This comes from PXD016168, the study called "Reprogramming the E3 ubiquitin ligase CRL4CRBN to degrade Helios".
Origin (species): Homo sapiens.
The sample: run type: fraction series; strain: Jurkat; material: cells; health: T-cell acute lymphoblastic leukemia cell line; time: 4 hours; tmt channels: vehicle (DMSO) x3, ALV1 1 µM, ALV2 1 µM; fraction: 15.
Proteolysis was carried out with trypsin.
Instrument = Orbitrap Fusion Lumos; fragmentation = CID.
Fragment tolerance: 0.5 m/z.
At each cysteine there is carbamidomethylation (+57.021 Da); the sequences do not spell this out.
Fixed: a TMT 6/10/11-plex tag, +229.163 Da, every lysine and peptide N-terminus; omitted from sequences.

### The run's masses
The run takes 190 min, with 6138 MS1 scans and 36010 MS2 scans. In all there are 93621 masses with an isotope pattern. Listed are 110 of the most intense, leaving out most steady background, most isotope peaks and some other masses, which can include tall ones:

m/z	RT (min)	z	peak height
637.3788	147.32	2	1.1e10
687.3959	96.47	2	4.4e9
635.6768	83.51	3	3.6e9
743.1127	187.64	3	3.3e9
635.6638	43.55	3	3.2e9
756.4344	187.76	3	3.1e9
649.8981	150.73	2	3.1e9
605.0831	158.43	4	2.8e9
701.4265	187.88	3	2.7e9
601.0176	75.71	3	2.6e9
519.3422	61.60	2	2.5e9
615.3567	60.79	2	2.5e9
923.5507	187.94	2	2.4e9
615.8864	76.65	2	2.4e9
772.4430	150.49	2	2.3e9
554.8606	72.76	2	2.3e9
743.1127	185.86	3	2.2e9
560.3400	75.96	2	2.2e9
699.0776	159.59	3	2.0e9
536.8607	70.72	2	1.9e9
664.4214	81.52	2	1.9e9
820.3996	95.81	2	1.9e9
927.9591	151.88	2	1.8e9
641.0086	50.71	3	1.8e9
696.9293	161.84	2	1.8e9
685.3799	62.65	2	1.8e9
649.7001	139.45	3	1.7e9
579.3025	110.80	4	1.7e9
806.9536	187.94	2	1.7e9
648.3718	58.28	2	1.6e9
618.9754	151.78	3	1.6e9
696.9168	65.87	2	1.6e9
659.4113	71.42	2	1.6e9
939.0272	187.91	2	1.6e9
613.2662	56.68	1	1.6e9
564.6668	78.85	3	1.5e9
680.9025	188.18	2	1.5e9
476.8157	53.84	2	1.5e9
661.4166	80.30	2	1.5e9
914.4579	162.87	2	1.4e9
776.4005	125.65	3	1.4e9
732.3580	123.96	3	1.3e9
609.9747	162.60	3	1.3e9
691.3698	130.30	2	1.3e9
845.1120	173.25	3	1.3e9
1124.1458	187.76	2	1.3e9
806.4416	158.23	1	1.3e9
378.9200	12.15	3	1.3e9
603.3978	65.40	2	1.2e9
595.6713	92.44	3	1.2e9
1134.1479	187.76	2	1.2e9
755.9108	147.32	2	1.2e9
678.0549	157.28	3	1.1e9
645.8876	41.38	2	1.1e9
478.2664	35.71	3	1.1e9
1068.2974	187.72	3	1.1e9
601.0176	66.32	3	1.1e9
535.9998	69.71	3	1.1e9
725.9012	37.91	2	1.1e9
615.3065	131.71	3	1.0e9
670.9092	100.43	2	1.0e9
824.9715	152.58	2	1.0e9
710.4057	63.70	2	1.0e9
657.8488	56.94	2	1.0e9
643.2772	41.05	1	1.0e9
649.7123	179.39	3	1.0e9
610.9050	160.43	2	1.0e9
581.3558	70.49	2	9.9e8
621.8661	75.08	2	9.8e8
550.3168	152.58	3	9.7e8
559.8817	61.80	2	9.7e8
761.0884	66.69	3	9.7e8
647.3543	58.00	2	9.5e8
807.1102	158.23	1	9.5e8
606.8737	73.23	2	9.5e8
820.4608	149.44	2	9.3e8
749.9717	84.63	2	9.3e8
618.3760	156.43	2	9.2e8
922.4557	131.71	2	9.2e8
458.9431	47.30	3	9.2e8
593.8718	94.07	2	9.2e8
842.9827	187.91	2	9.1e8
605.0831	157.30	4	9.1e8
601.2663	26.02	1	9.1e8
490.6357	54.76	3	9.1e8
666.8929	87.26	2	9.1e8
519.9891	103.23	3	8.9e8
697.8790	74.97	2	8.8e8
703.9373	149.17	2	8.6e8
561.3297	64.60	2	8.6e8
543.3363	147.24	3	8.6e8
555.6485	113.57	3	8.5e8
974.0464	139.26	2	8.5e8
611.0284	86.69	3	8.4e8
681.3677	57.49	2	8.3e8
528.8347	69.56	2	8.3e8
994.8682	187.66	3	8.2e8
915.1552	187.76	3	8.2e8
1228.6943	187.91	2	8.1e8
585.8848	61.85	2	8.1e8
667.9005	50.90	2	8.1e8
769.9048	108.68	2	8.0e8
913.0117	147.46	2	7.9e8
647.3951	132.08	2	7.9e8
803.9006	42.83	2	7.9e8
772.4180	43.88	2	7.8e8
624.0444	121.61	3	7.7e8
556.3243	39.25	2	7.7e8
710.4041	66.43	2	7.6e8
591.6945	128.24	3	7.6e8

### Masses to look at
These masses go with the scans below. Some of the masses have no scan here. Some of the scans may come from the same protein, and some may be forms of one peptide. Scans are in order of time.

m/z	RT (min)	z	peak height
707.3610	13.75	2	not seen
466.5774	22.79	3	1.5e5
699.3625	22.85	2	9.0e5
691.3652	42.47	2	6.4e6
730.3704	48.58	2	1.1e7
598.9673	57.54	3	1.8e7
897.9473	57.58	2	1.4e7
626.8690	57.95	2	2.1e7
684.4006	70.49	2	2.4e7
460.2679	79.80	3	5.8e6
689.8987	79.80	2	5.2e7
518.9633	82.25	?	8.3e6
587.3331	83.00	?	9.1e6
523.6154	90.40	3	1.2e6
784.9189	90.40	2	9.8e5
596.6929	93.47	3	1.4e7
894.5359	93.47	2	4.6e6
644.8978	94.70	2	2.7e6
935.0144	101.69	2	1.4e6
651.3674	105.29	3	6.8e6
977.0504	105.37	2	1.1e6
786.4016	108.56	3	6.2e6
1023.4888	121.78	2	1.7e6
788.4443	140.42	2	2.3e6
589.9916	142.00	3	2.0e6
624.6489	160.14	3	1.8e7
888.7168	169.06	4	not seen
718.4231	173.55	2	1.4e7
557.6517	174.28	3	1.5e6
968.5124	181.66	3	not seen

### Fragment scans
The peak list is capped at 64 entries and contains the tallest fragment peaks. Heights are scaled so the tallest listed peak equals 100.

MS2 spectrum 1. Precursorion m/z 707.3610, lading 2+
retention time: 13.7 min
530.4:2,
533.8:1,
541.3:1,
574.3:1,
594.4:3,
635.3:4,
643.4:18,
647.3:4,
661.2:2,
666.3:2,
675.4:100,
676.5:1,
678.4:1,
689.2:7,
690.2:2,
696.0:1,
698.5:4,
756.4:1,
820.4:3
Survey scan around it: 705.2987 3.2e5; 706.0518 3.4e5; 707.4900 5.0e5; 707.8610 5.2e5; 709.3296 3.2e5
Fragment annotation:
594.4	y3 +M(ox)AK
820.4	b5
698.5	p-H2O 2+
Sequence: EQM(ox)ADM(ox)AK - 60%; none of these - 40%

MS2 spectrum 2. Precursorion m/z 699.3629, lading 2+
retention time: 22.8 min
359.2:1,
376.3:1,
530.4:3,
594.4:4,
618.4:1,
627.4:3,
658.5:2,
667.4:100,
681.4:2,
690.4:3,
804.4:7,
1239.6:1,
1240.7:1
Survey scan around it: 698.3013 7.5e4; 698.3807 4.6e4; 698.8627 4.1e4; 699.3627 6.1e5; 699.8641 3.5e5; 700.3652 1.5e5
Fragment annotation:
376.3	y1 +K
594.4	y3 +M(ox)A
618.4	b3 +EQM
804.4	b5 +AD
690.4	p-H2O 2+
Sequence: EQMADM(ox)AK - 90%

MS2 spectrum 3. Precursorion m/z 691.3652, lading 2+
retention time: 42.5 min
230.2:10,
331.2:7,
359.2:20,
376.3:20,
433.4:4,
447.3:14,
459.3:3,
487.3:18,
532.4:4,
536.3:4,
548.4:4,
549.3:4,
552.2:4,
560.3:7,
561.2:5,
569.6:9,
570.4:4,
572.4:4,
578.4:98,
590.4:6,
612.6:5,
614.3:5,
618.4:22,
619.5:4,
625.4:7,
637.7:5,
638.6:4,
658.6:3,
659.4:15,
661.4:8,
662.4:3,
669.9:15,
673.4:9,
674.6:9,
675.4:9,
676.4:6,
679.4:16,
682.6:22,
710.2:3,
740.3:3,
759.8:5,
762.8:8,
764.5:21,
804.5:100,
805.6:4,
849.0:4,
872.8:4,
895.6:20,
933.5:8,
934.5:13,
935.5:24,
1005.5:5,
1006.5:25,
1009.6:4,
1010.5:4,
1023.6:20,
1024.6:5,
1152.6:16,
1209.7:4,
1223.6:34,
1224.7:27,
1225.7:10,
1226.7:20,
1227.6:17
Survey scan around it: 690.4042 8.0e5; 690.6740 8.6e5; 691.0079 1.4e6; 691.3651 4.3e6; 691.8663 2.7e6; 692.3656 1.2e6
Compared with scan 2, the neutral mass is about 16.00 Da lighter. The peaks in common include that scan's b3, b5 and y1. Moved by the same mass: scan 2's y3 to 578.4.
Fragment annotation:
376.3	y1 +K
447.3	y2 +A
578.4	y3 +M
764.5	y5 +AD
895.6	y6 +M
1023.6	y7 +Q
359.2	b1 +E
487.3	b2 +Q
618.4	b3 +M
804.5	b5 +AD
935.5	b6 +M
1006.5	b7 +A
560.3	y3-H2O
675.4	y4-H2O
1005.5	y7-H2O
331.2	a1
459.3	a2
590.4	a3
661.4	a4
682.6	p-H2O 2+
619.5	b3 isotope
805.6	b5 isotope
1024.6	y7 isotope
Sequence: EQMADMAK - 99%

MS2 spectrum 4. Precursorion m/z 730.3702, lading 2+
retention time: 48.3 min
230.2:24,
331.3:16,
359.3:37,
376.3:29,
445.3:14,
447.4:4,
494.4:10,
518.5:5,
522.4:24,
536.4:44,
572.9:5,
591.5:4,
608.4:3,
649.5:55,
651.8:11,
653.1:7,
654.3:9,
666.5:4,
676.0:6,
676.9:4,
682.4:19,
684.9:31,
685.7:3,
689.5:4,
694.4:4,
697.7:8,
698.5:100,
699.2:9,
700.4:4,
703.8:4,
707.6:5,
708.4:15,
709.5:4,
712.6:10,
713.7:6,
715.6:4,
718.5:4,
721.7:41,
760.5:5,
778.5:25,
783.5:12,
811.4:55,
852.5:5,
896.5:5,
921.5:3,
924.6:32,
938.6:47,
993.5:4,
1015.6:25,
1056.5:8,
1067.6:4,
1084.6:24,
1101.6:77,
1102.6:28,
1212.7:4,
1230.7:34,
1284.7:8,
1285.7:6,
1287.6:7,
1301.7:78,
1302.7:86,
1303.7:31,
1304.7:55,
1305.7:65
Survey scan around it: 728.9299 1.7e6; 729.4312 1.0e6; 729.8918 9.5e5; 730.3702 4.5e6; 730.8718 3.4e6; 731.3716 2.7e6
Fragment annotation:
376.3	y1 +K
536.4	y2 +C
649.5	y3 +L
778.5	y4 +E
938.6	y5 +C
1101.6	y6 +Y
359.3	b1 +E
522.4	b2 +Y
682.4	b3 +C
811.4	b4 +E
924.6	b5 +L
1084.6	b6 +C
518.5	y2-H2O
760.5	y4-H2O
921.5	y5-NH3
331.3	a1
494.4	a2
654.3	a3
783.5	a4
896.5	a5
1056.5	a6
721.7	p-H2O 2+
1102.6	y6 isotope
Sequence: EYCELCK - 99%

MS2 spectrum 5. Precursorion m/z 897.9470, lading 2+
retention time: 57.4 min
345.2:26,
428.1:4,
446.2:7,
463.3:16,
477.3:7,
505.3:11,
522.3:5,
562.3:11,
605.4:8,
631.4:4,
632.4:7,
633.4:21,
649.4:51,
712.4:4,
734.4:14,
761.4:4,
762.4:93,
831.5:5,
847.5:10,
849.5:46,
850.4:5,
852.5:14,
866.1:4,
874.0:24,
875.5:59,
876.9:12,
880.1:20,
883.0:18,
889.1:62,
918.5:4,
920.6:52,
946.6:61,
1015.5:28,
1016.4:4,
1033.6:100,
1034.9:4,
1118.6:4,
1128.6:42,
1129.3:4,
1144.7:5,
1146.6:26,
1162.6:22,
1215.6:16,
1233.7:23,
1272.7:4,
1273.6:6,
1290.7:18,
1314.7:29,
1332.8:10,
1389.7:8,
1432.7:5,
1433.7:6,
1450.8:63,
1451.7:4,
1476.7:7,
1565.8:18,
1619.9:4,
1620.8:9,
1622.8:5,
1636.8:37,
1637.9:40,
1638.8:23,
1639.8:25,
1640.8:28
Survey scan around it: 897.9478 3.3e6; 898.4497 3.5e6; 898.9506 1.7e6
Fragment annotation:
463.3	y5
562.3	y6 +V
649.4	y7 +S
849.5	y9 +SI
920.6	y10 +A
1033.6	y11 +L
1162.6	y12 +E
1290.7	y13 +Q
1450.8	y14 +C
345.2	b1 +D
505.3	b2 +C
633.4	b3 +Q
875.5	b5 +EL
946.6	b6 +A
1146.6	b8 +SI
1233.7	b9 +S
1332.8	b10 +V
1389.7	b11 +G
1476.7	b12 +S
1620.8	b14 +GS
446.2	y5-NH3
631.4	y7-H2O
632.4	y7-NH3
831.5	y9-H2O
1144.7	y12-H2O
1272.7	y13-H2O
1273.6	y13-NH3
1432.7	y14-H2O
1433.7	y14-NH3
1015.5	b7-H2O
1128.6	b8-H2O
1215.6	b9-H2O
1314.7	b10-H2O
477.3	a2
605.4	a3
734.4	a4
847.5	a5
918.5	a6
1118.6	a8
762.4	y8 or b4
889.1	p-H2O 2+
850.4	y9 isotope
1451.7	y14 isotope
Sequence: DCQELASISVGSGSR - 99%

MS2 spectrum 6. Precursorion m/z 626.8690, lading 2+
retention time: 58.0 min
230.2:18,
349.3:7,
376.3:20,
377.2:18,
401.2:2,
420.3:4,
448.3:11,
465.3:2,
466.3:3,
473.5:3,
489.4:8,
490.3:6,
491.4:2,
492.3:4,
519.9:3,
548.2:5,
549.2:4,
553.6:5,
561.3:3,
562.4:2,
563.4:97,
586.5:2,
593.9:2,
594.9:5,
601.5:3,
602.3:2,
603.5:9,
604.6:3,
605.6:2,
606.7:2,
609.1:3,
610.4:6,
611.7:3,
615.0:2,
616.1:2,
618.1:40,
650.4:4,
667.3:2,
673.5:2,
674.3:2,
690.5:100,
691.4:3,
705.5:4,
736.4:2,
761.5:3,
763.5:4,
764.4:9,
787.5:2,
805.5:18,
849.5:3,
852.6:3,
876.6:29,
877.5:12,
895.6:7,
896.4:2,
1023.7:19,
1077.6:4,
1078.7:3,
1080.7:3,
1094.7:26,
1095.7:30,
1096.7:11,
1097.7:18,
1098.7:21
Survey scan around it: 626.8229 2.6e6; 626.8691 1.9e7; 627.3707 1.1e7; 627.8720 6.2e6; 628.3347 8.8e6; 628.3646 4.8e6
Fragment annotation:
376.3	y1 +K
489.4	y2 +L
603.5	y3 +N
690.5	y4 +S
805.5	y5 +D
876.6	y6 +A
448.3	b2 +FA
563.4	b3 +D
650.4	b4 +S
764.4	b5 +N
877.5	b6 +L
673.5	y4-NH3
787.5	y5-H2O
349.3	a1
420.3	a2
849.5	a6
618.1	p-H2O 2+
604.6	y3 isotope
691.4	y4 isotope
Sequence: FADSNLK - 99%

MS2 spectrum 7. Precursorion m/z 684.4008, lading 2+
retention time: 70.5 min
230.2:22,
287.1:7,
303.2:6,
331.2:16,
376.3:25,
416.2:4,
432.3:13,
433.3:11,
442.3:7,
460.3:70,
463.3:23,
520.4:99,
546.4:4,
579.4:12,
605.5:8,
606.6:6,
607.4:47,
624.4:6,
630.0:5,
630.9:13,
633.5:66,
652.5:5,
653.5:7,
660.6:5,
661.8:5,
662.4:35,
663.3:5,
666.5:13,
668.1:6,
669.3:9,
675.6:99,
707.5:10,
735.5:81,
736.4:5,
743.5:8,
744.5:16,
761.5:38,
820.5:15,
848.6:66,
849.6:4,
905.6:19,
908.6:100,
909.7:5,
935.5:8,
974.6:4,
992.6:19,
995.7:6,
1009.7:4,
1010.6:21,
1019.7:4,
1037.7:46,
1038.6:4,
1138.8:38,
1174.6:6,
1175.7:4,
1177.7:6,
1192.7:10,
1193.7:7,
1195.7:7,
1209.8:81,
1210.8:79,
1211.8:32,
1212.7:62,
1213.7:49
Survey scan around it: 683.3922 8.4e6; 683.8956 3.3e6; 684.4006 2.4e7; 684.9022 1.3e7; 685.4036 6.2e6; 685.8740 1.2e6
Fragment annotation:
376.3	y1 +K
463.3	y2 +S
520.4	y3 +G
633.5	y4 +L
761.5	y5 +Q
908.6	y6 +F
1037.7	y7 +E
331.2	b1 +T
460.3	b2 +E
607.4	b3 +F
735.5	b4 +Q
848.6	b5 +L
905.6	b6 +G
992.6	b7 +S
743.5	y5-H2O
744.5	y5-NH3
1019.7	y7-H2O
442.3	b2-H2O
974.6	b7-H2O
303.2	a1
432.3	a2
579.4	a3
707.5	a4
820.5	a5
675.6	p-H2O 2+
736.4	b4 isotope
849.6	b5 isotope
909.7	y6 isotope
1038.6	y7 isotope
Sequence: TEFQLGSK - 99%

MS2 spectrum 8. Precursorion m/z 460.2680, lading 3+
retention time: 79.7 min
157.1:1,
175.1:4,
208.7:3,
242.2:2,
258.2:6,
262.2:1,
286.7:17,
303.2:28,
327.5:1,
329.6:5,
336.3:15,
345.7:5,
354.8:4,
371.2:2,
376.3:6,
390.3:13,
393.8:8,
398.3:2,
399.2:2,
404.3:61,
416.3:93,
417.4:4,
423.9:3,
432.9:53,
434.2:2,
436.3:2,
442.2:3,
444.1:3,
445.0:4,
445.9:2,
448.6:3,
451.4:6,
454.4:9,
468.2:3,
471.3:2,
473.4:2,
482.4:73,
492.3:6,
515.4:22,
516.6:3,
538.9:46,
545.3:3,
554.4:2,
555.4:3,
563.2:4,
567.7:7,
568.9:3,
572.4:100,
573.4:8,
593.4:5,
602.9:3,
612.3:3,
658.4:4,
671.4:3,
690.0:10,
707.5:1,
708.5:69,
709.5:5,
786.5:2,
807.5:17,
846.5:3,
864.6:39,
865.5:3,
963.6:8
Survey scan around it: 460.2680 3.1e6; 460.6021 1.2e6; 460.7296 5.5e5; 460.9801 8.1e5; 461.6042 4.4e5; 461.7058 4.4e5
Fragment annotation:
175.1	y1 +R
303.2	y2 +Q
416.3	y3 +L
208.7	y3 2+
515.4	y4 +V
572.4	y5 +G
286.7	y5 2+
671.4	y6 +V
336.3	y6 2+
786.5	y7 +D
393.8	y7 2+
492.3	b2 +YV
593.4	b3 +T
708.5	b4 +D
807.5	b5 +V
404.3	b5 2+
864.6	b6 +G
432.9	b6 2+
963.6	b7 +V
482.4	b7 2+
538.9	b8 2+ +L
602.9	b9 2+ +Q
555.4	y5-NH3
846.5	b6-H2O
423.9	b6-H2O 2+
473.4	b7-H2O 2+
454.4	p-H2O 3+
417.4	y3 isotope
516.6	y4 isotope
573.4	y5 isotope
709.5	b4 isotope
865.5	b6 isotope
Sequence: YVTDVGVLQR - 99%

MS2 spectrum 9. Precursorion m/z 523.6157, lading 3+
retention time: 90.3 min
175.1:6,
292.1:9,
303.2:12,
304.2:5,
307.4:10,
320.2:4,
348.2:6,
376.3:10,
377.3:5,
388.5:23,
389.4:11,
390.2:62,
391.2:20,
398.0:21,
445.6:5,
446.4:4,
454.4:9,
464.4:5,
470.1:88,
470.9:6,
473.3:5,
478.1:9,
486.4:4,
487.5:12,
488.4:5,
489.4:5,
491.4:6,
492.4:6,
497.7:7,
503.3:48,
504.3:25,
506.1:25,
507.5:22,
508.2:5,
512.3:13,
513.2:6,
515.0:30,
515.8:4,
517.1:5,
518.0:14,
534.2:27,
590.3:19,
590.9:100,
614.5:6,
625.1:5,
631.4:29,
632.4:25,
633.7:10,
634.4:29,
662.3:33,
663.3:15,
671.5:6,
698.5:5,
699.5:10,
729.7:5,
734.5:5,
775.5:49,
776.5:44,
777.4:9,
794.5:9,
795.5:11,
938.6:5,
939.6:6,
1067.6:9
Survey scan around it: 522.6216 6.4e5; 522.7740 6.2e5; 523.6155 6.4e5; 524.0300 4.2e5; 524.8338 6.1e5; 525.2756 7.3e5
Fragment annotation:
175.1	y1 +R
303.2	y2 +Q
390.2	y3 +S
503.3	y4 +I
631.4	y5 +Q
794.5	y6 +Y
398.0	y6 2+
454.4	y7 2+ +L
662.3	b4
775.5	b5 +L
938.6	b6 +Y
470.1	b6 2+
534.2	b7 2+ +Q
590.3	b8 2+ +I
633.7	b9 2+ +S
486.4	y4-NH3
391.2	y3 isotope
663.3	b4 isotope
Sequence: ATMELYQISQR - 99%

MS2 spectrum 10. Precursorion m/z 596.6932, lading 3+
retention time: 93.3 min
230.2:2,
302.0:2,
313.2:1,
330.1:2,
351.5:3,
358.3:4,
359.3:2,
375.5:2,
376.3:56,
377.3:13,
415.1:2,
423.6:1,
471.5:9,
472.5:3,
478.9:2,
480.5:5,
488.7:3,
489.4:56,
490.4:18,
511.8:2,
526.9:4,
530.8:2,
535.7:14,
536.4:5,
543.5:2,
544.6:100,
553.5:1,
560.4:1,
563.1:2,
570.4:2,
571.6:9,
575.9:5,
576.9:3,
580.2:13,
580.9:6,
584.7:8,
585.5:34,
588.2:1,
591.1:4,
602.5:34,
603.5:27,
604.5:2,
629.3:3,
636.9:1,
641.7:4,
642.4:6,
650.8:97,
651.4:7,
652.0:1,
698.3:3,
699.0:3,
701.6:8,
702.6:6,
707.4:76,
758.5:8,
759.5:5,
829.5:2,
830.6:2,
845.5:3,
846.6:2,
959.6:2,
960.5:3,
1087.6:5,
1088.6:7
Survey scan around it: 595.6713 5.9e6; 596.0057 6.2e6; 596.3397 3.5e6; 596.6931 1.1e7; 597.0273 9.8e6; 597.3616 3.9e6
Fragment annotation:
376.3	y1 +K
489.4	y2 +I
602.5	y3 +L
701.6	y4 +V
351.5	y4 2+
580.2	y8 2+
358.3	b1 +Q
629.3	b4 +LGT
758.5	b5 +E
845.5	b6 +S
959.6	b7 +N
480.5	b7 2+
1087.6	b8 +Q
544.6	b8 2+
650.8	b10 2+ +VL
707.4	b11 2+ +I
571.6	y8-H2O 2+
535.7	b8-H2O 2+ or b8-NH3 2+
377.3	y1 isotope
490.4	y2 isotope
759.5	b5 isotope
846.6	b6 isotope
Sequence: QLGTESNQVLIK - 99%

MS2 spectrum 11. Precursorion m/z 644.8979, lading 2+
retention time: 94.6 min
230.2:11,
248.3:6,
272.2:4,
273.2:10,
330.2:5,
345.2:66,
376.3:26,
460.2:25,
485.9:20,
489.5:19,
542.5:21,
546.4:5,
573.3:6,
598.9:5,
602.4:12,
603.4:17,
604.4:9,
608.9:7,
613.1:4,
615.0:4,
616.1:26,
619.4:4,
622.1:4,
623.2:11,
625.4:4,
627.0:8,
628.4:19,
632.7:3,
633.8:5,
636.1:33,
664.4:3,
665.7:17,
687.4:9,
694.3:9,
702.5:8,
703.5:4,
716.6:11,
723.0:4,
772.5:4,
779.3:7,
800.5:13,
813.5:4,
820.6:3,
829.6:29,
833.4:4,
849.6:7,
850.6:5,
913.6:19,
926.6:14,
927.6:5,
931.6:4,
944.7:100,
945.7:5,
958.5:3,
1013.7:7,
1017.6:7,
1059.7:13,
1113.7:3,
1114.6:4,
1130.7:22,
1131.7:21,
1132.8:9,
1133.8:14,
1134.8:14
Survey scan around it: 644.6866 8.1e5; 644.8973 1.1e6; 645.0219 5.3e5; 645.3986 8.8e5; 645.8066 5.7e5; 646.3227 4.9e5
Fragment annotation:
376.3	y1 +K
489.5	y2 +L
716.6	y4 +VQ
829.6	y5 +I
944.7	y6 +D
345.2	b1 +D
460.2	b2 +D
573.3	b3 +I
800.5	b5 +VQ
913.6	b6 +L
926.6	y6-H2O
772.5	a5
636.1	p-H2O 2+
945.7	y6 isotope
Sequence: DDIVQLK - 90%

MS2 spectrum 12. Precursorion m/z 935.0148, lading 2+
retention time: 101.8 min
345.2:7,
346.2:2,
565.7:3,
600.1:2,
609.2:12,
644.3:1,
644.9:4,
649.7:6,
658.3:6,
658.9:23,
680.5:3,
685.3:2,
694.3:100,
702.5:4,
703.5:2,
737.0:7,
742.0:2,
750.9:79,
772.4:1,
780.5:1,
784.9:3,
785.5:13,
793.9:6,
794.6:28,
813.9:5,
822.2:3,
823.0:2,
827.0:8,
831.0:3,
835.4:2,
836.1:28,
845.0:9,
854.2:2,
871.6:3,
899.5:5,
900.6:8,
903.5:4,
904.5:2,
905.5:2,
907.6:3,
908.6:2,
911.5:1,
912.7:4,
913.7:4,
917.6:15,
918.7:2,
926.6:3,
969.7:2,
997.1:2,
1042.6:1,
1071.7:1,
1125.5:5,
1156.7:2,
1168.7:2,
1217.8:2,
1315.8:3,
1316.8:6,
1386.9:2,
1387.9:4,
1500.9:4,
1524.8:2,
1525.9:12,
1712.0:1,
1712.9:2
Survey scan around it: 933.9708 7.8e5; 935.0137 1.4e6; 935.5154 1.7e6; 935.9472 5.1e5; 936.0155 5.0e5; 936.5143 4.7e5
Fragment annotation:
900.6	y8
345.2	b1 +D
702.5	b2 +K
912.7	b4 +PI
609.2	b7 2+ +GCS
1315.8	b8 +V
1386.9	b9 +A
694.3	b9 2+
750.9	b10 2+ +I
703.5	b2 isotope
Sequence: DKPIGCSVAISTY - 99%

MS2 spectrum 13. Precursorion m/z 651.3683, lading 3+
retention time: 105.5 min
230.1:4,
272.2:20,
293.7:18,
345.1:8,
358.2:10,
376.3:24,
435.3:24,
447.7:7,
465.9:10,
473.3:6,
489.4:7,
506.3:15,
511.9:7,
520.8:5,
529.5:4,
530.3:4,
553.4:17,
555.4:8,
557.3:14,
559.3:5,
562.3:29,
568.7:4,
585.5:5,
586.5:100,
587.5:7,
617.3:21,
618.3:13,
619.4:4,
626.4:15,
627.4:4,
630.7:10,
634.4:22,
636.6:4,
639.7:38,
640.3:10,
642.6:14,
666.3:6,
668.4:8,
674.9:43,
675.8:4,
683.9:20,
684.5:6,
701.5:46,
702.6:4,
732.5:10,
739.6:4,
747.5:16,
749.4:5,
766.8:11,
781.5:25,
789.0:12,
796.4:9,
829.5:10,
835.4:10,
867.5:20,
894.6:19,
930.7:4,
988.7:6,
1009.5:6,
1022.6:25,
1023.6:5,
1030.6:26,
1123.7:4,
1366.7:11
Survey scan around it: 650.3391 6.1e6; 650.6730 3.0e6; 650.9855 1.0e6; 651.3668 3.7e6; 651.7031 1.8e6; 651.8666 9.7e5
Fragment annotation:
376.3	y1 +K
489.4	y2 +I
586.5	y3 +P
293.7	y3 2+
701.5	y4 +D
829.5	y5 +Q
930.7	y6 +T
465.9	y6 2+
749.4	y10 2+
358.2	b1 +Q
781.5	b4 +PYY
894.6	b5 +L
1022.6	b6 +Q
511.9	b6 2+
1123.7	b7 +T
562.3	b7 2+
626.4	b8 2+ +Q
1366.7	b9 +D
683.9	b9 2+
732.5	b10 2+ +P
520.8	y7-H2O 2+
553.4	b7-H2O 2+
617.3	b8-H2O 2+
674.9	b9-H2O 2+
789.0	b11 2+ or y11-H2O 2+
587.5	y3 isotope
702.6	y4 isotope
1023.6	b6 isotope
Sequence: QPYYLQTQDPIK - 99%

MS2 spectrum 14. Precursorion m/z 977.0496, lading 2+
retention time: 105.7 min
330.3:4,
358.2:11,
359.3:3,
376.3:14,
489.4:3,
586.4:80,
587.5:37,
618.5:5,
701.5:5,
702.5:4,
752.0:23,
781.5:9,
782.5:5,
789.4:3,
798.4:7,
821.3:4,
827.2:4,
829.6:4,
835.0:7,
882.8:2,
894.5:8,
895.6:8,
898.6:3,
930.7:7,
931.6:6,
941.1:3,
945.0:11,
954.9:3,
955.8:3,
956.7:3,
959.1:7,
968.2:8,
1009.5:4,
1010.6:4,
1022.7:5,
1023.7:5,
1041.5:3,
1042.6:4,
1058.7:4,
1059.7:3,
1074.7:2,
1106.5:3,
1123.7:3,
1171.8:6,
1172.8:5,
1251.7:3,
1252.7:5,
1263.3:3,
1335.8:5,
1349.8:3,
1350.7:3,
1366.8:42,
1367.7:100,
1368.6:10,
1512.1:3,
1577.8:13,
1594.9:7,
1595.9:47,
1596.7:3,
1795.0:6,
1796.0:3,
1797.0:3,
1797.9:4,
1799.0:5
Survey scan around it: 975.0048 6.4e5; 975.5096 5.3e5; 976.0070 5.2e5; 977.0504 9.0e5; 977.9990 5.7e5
Fragment annotation:
376.3	y1 +K
489.4	y2 +I
586.4	y3 +P
701.5	y4 +D
1335.8	y9
1595.9	y11 +PY
798.4	y11 2+
358.2	b1 +Q
618.5	b3 +PY
781.5	b4 +Y
894.5	b5 +L
1022.7	b6 +Q
1123.7	b7 +T
1252.7	b8 +Q(deam)
1367.7	b9 +D
1577.8	b11 +PI
1042.6	y7-NH3
1349.8	b9-H2O
330.3	a1
968.2	p-H2O 2+
587.5	y3 isotope
782.5	b4 isotope
1368.6	b9 isotope
Sequence: QPYYLQTQ(deam)DPIK - 40%; QPYYLQTQDPIK selected as M+1 - 35%; QPYYLQ(deam)TQDPIK - 10%

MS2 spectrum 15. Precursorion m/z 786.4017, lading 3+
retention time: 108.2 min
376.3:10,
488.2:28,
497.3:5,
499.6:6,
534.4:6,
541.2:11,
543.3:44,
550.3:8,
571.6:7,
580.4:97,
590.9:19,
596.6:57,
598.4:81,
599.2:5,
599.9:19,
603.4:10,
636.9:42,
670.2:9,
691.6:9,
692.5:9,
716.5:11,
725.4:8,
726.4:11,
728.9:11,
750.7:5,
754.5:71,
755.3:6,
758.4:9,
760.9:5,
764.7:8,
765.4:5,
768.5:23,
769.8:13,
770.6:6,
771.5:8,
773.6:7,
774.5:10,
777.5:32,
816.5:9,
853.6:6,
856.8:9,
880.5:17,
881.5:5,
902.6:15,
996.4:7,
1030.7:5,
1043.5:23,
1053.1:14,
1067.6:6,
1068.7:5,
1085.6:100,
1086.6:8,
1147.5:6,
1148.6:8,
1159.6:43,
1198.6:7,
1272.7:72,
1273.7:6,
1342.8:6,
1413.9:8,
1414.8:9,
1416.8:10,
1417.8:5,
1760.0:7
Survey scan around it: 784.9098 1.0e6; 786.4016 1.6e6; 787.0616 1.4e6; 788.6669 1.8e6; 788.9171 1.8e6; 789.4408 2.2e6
Fragment annotation:
598.4	y5
726.4	y6 +Q
1085.6	y9 +PDF
543.3	y9 2+
1198.6	y10 +L
599.9	y10 2+
603.4	b4
716.5	b5 +L
773.6	b6 +G
902.6	b7 +E
1030.7	b8 +Q
1159.6	b9 +E
580.4	b9 2+
1272.7	b10 +L
636.9	b10 2+
816.5	b13 2+ +PDF
1760.0	b14 +Q
880.5	b14 2+
1043.5	b17 2+ +PQT
1067.6	y9-H2O
534.4	y9-H2O 2+
590.9	y10-H2O 2+
571.6	b9-H2O 2+
599.2	y5 isotope
1068.7	y9-H2O isotope
1086.6	y9 isotope
1273.7	b10 isotope
Sequence: TGSQLGEQELPDFQPQTPR - 99%

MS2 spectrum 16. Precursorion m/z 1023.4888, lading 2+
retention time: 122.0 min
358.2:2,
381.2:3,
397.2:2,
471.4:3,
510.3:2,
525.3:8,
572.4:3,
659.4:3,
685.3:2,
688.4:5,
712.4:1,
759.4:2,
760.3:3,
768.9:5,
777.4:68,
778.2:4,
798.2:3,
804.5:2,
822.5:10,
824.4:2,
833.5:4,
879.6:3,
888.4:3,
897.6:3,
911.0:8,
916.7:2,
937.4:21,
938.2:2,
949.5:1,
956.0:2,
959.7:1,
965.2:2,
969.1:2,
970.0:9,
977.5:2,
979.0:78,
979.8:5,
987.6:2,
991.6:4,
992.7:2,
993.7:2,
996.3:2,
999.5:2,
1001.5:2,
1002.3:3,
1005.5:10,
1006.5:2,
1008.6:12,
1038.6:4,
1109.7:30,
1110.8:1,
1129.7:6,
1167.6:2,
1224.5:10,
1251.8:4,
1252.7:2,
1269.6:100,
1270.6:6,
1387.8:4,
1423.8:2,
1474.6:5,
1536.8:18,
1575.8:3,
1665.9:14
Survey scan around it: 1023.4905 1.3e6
Fragment annotation: none made
Sequence: not identified

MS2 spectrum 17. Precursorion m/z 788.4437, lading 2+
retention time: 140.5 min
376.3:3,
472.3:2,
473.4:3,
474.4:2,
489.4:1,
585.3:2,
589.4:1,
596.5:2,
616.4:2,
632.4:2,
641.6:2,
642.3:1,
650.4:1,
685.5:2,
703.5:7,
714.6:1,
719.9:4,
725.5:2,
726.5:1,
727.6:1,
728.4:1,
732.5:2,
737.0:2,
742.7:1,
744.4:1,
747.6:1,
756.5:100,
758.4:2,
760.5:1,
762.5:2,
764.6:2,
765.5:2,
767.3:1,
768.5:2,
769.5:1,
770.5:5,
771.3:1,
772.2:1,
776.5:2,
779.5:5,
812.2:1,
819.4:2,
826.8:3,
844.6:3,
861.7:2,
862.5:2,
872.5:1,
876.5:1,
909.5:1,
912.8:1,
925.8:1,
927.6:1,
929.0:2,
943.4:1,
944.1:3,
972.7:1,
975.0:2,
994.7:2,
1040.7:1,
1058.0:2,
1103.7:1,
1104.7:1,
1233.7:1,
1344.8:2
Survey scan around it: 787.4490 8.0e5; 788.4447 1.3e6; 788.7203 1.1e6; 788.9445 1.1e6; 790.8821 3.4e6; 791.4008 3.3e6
Fragment annotation:
844.6	y7
779.5	p-H2O 2+
Sequence: LELM(ox)PCVVLTR - 40%; none of these - 60%

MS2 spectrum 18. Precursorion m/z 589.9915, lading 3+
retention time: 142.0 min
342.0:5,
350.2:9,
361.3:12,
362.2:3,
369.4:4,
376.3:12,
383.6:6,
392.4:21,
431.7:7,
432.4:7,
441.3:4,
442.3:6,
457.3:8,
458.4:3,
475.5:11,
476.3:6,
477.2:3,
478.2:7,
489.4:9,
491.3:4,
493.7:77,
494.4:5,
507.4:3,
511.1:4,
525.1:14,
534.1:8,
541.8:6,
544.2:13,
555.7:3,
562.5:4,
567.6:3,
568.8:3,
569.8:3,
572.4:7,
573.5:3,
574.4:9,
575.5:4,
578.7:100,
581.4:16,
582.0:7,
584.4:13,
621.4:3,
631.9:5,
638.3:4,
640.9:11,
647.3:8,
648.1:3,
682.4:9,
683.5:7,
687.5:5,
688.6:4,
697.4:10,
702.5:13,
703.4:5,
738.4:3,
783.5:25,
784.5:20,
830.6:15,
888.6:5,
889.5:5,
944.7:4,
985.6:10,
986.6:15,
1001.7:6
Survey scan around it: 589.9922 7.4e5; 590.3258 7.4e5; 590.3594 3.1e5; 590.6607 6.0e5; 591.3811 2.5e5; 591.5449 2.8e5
Fragment annotation:
361.3	y3 +GER
702.5	y6 +IID
888.6	y7 +W
985.6	y8 +P
493.7	y8 2+
544.2	y9 2+ +T
457.3	b2 +NL
682.4	b4 +PQ
783.5	b5 +T
392.4	b5 2+
534.1	b7 2+ +PW
581.4	b8-H2O 2+
647.3	b9 2+ or y11-H2O 2+
584.4	p-H2O 3+
362.2	y3 isotope
458.4	b2 isotope
703.4	y6 isotope
Sequence: NLPQTPWIIDGER - 99%

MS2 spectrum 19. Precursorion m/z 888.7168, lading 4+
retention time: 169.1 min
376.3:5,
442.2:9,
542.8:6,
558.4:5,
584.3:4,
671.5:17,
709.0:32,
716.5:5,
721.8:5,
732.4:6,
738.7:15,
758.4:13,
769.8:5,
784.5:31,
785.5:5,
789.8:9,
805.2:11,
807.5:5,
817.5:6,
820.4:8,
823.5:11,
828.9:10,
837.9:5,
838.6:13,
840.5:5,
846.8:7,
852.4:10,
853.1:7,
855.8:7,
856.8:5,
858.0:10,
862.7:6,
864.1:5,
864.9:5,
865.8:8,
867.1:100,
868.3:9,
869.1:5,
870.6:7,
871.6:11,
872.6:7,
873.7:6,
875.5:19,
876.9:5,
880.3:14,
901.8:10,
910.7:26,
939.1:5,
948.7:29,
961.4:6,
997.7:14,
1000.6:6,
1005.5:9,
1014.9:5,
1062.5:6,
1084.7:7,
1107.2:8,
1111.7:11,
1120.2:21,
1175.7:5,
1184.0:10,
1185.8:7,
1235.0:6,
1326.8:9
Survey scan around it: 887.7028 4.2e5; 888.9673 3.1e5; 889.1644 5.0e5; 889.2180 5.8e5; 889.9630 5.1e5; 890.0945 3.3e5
Fragment annotation:
376.3	y1 +K
838.6	y12 2+
867.1	y13 2+ +G
948.7	y14 2+ +Y
1005.5	y15 2+ +N
1062.5	y16 2+ +N
1120.2	y17 2+ +D
1184.0	y18 2+ +Q
789.8	y18 3+
823.5	y19 3+ +T
558.4	b3 +SQL
671.5	b4 +L
784.5	b5 +L
997.7	b7 +VN
1084.7	b8 +S
1185.8	b9 +T
828.9	b13 2+
910.7	b14 2+ +Y
939.1	b15 2+ +G
858.0	y13-H2O 2+
901.8	b14-H2O 2+
709.0	y16 3+ or y10 2+
785.5	b5 isotope
Sequence: SQLLLVNSTQDNNYGCVPLLEDSETRK - 99%

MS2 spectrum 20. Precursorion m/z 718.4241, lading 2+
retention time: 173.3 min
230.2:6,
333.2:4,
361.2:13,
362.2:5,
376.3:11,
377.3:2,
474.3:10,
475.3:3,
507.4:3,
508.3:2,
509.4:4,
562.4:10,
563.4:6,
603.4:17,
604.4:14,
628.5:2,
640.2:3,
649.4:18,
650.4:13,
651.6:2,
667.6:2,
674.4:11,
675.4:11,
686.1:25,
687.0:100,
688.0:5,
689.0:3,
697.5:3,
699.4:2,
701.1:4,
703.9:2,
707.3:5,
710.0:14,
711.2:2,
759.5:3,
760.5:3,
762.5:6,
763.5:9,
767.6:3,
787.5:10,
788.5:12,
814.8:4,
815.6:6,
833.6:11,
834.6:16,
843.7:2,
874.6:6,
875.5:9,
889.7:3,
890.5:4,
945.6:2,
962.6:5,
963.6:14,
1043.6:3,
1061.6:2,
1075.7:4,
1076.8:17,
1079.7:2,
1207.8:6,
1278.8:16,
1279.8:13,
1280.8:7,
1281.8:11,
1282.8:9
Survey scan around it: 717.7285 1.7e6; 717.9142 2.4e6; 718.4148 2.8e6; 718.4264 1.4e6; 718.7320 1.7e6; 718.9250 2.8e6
Fragment annotation:
376.3	y1 +K
562.4	y2 +W
649.4	y3 +S
762.5	y4 +L
833.6	y5 +A
962.6	y6 +E
1075.7	y7 +L
361.2	b1 +M
474.3	b2 +L
603.4	b3 +E
674.4	b4 +A
787.5	b5 +L
874.6	b6 +S
815.6	y5-H2O
945.6	y6-NH3
1043.6	b7-NH3
333.2	a1
759.5	a5
377.3	y1 isotope
475.3	b2 isotope
Sequence: MLEALSWK - 99%

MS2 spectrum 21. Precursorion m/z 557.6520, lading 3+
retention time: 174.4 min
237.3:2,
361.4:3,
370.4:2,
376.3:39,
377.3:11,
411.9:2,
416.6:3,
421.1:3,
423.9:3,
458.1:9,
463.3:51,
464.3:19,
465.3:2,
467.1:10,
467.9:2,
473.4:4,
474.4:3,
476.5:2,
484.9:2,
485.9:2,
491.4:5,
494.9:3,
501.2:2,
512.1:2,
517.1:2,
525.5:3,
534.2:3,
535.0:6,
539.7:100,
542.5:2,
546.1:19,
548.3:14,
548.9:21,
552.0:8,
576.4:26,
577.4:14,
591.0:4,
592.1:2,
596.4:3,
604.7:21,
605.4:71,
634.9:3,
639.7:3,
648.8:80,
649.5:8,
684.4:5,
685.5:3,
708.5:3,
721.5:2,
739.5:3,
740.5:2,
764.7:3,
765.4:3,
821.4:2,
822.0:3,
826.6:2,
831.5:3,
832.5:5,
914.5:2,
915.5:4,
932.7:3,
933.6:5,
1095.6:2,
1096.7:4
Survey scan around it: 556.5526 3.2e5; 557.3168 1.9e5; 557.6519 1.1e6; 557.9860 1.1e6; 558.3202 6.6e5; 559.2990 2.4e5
Fragment annotation:
376.3	y1 +K
463.3	y2 +S
576.4	y3 +L
739.5	y4 +Y
684.4	b4
831.5	b5 +F
932.7	b6 +T
467.1	b6 2+
1095.6	b7 +Y
548.3	b7 2+
604.7	b8 2+ +L
648.8	b9 2+ +S
914.5	b6-H2O
458.1	b6-H2O 2+
539.7	b7-H2O 2+
552.0	p-H2O 3+
377.3	y1 isotope
464.3	y2 isotope
Sequence: EDPIFTYLSK - 99%

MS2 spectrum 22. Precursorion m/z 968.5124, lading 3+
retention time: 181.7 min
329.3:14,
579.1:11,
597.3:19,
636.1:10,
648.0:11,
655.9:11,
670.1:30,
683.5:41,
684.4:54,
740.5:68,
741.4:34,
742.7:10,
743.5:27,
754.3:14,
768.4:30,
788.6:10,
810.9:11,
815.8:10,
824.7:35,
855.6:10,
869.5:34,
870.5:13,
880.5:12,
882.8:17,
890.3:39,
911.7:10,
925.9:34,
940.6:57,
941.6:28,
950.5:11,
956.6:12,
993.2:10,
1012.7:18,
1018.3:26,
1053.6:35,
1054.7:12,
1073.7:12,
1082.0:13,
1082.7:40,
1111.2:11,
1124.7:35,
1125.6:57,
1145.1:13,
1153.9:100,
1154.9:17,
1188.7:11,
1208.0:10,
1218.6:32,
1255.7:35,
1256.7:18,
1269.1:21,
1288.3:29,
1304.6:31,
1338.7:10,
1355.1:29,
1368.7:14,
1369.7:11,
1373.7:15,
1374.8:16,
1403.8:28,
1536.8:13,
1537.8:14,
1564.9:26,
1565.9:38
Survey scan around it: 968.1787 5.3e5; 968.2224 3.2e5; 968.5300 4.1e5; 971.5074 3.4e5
Fragment annotation: none made
Sequence: no confident match

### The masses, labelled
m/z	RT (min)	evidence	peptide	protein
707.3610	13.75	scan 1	EQM(ox)ADM(ox)AK (uncertain)	SPEN, if the peptide is right
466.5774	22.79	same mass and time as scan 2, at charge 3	EQMADM(ox)AK	SPEN
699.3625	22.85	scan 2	EQMADM(ox)AK	SPEN
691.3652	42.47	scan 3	EQMADMAK	SPEN
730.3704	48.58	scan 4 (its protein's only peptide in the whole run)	EYCELCK	MARCHF6 (rests on one peptide)
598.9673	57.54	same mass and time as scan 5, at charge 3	DCQELASISVGSGSR	SPEN
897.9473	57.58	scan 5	DCQELASISVGSGSR	SPEN
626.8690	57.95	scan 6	FADSNLK	SPEN
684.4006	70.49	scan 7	TEFQLGSK	BUB1
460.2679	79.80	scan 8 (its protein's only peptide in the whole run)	YVTDVGVLQR	CDC45 (rests on one peptide)
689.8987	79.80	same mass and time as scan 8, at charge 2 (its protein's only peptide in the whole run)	YVTDVGVLQR	CDC45 (rests on one peptide)
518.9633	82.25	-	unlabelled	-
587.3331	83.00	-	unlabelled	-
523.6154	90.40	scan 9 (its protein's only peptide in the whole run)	ATMELYQISQR	ISG20 (rests on one peptide)
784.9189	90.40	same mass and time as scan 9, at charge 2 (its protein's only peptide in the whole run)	ATMELYQISQR	ISG20 (rests on one peptide)
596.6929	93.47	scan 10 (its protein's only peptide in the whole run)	QLGTESNQVLIK	FBXW9 (rests on one peptide)
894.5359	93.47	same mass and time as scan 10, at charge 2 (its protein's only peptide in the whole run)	QLGTESNQVLIK	FBXW9 (rests on one peptide)
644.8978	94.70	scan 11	DDIVQLK	PUS10
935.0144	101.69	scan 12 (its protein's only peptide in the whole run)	DKPIGCSVAISTY	ERCC3 (rests on one peptide)
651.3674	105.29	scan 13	QPYYLQTQDPIK	SMG7
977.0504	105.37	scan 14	QPYYLQTQ(deam)DPIK (uncertain)	SMG7
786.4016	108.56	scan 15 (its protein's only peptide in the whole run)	TGSQLGEQELPDFQPQTPR	ZNF174 (rests on one peptide)
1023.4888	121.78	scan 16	unlabelled	-
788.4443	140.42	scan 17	LELM(ox)PCVVLTR (only a guess)	SPEN, if the peptide is right
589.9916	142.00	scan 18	NLPQTPWIIDGER	PUS10
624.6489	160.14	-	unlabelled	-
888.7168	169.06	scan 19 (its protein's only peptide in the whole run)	SQLLLVNSTQDNNYGCVPLLEDSETRK	TANK (rests on one peptide)
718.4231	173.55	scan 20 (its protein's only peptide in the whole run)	MLEALSWK	CMTR2 (rests on one peptide)
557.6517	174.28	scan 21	EDPIFTYLSK	TTC17
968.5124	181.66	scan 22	unlabelled	-

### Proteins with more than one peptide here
- Scans 2, 3, 5 and 6: 3 peptides of Msx2-interacting protein (SPEN, Q96T58). These scans cover residues 988-994, 1065-1079 and 1318-1325 of its 3664 residues. Scans 1 and 17 may belong here too.
- Scans 11 and 18: 2 peptides of tRNA pseudouridine synthase Pus10 (PUS10, Q3MIT2). These scans cover residues 177-183 and 300-312 of its 529 residues.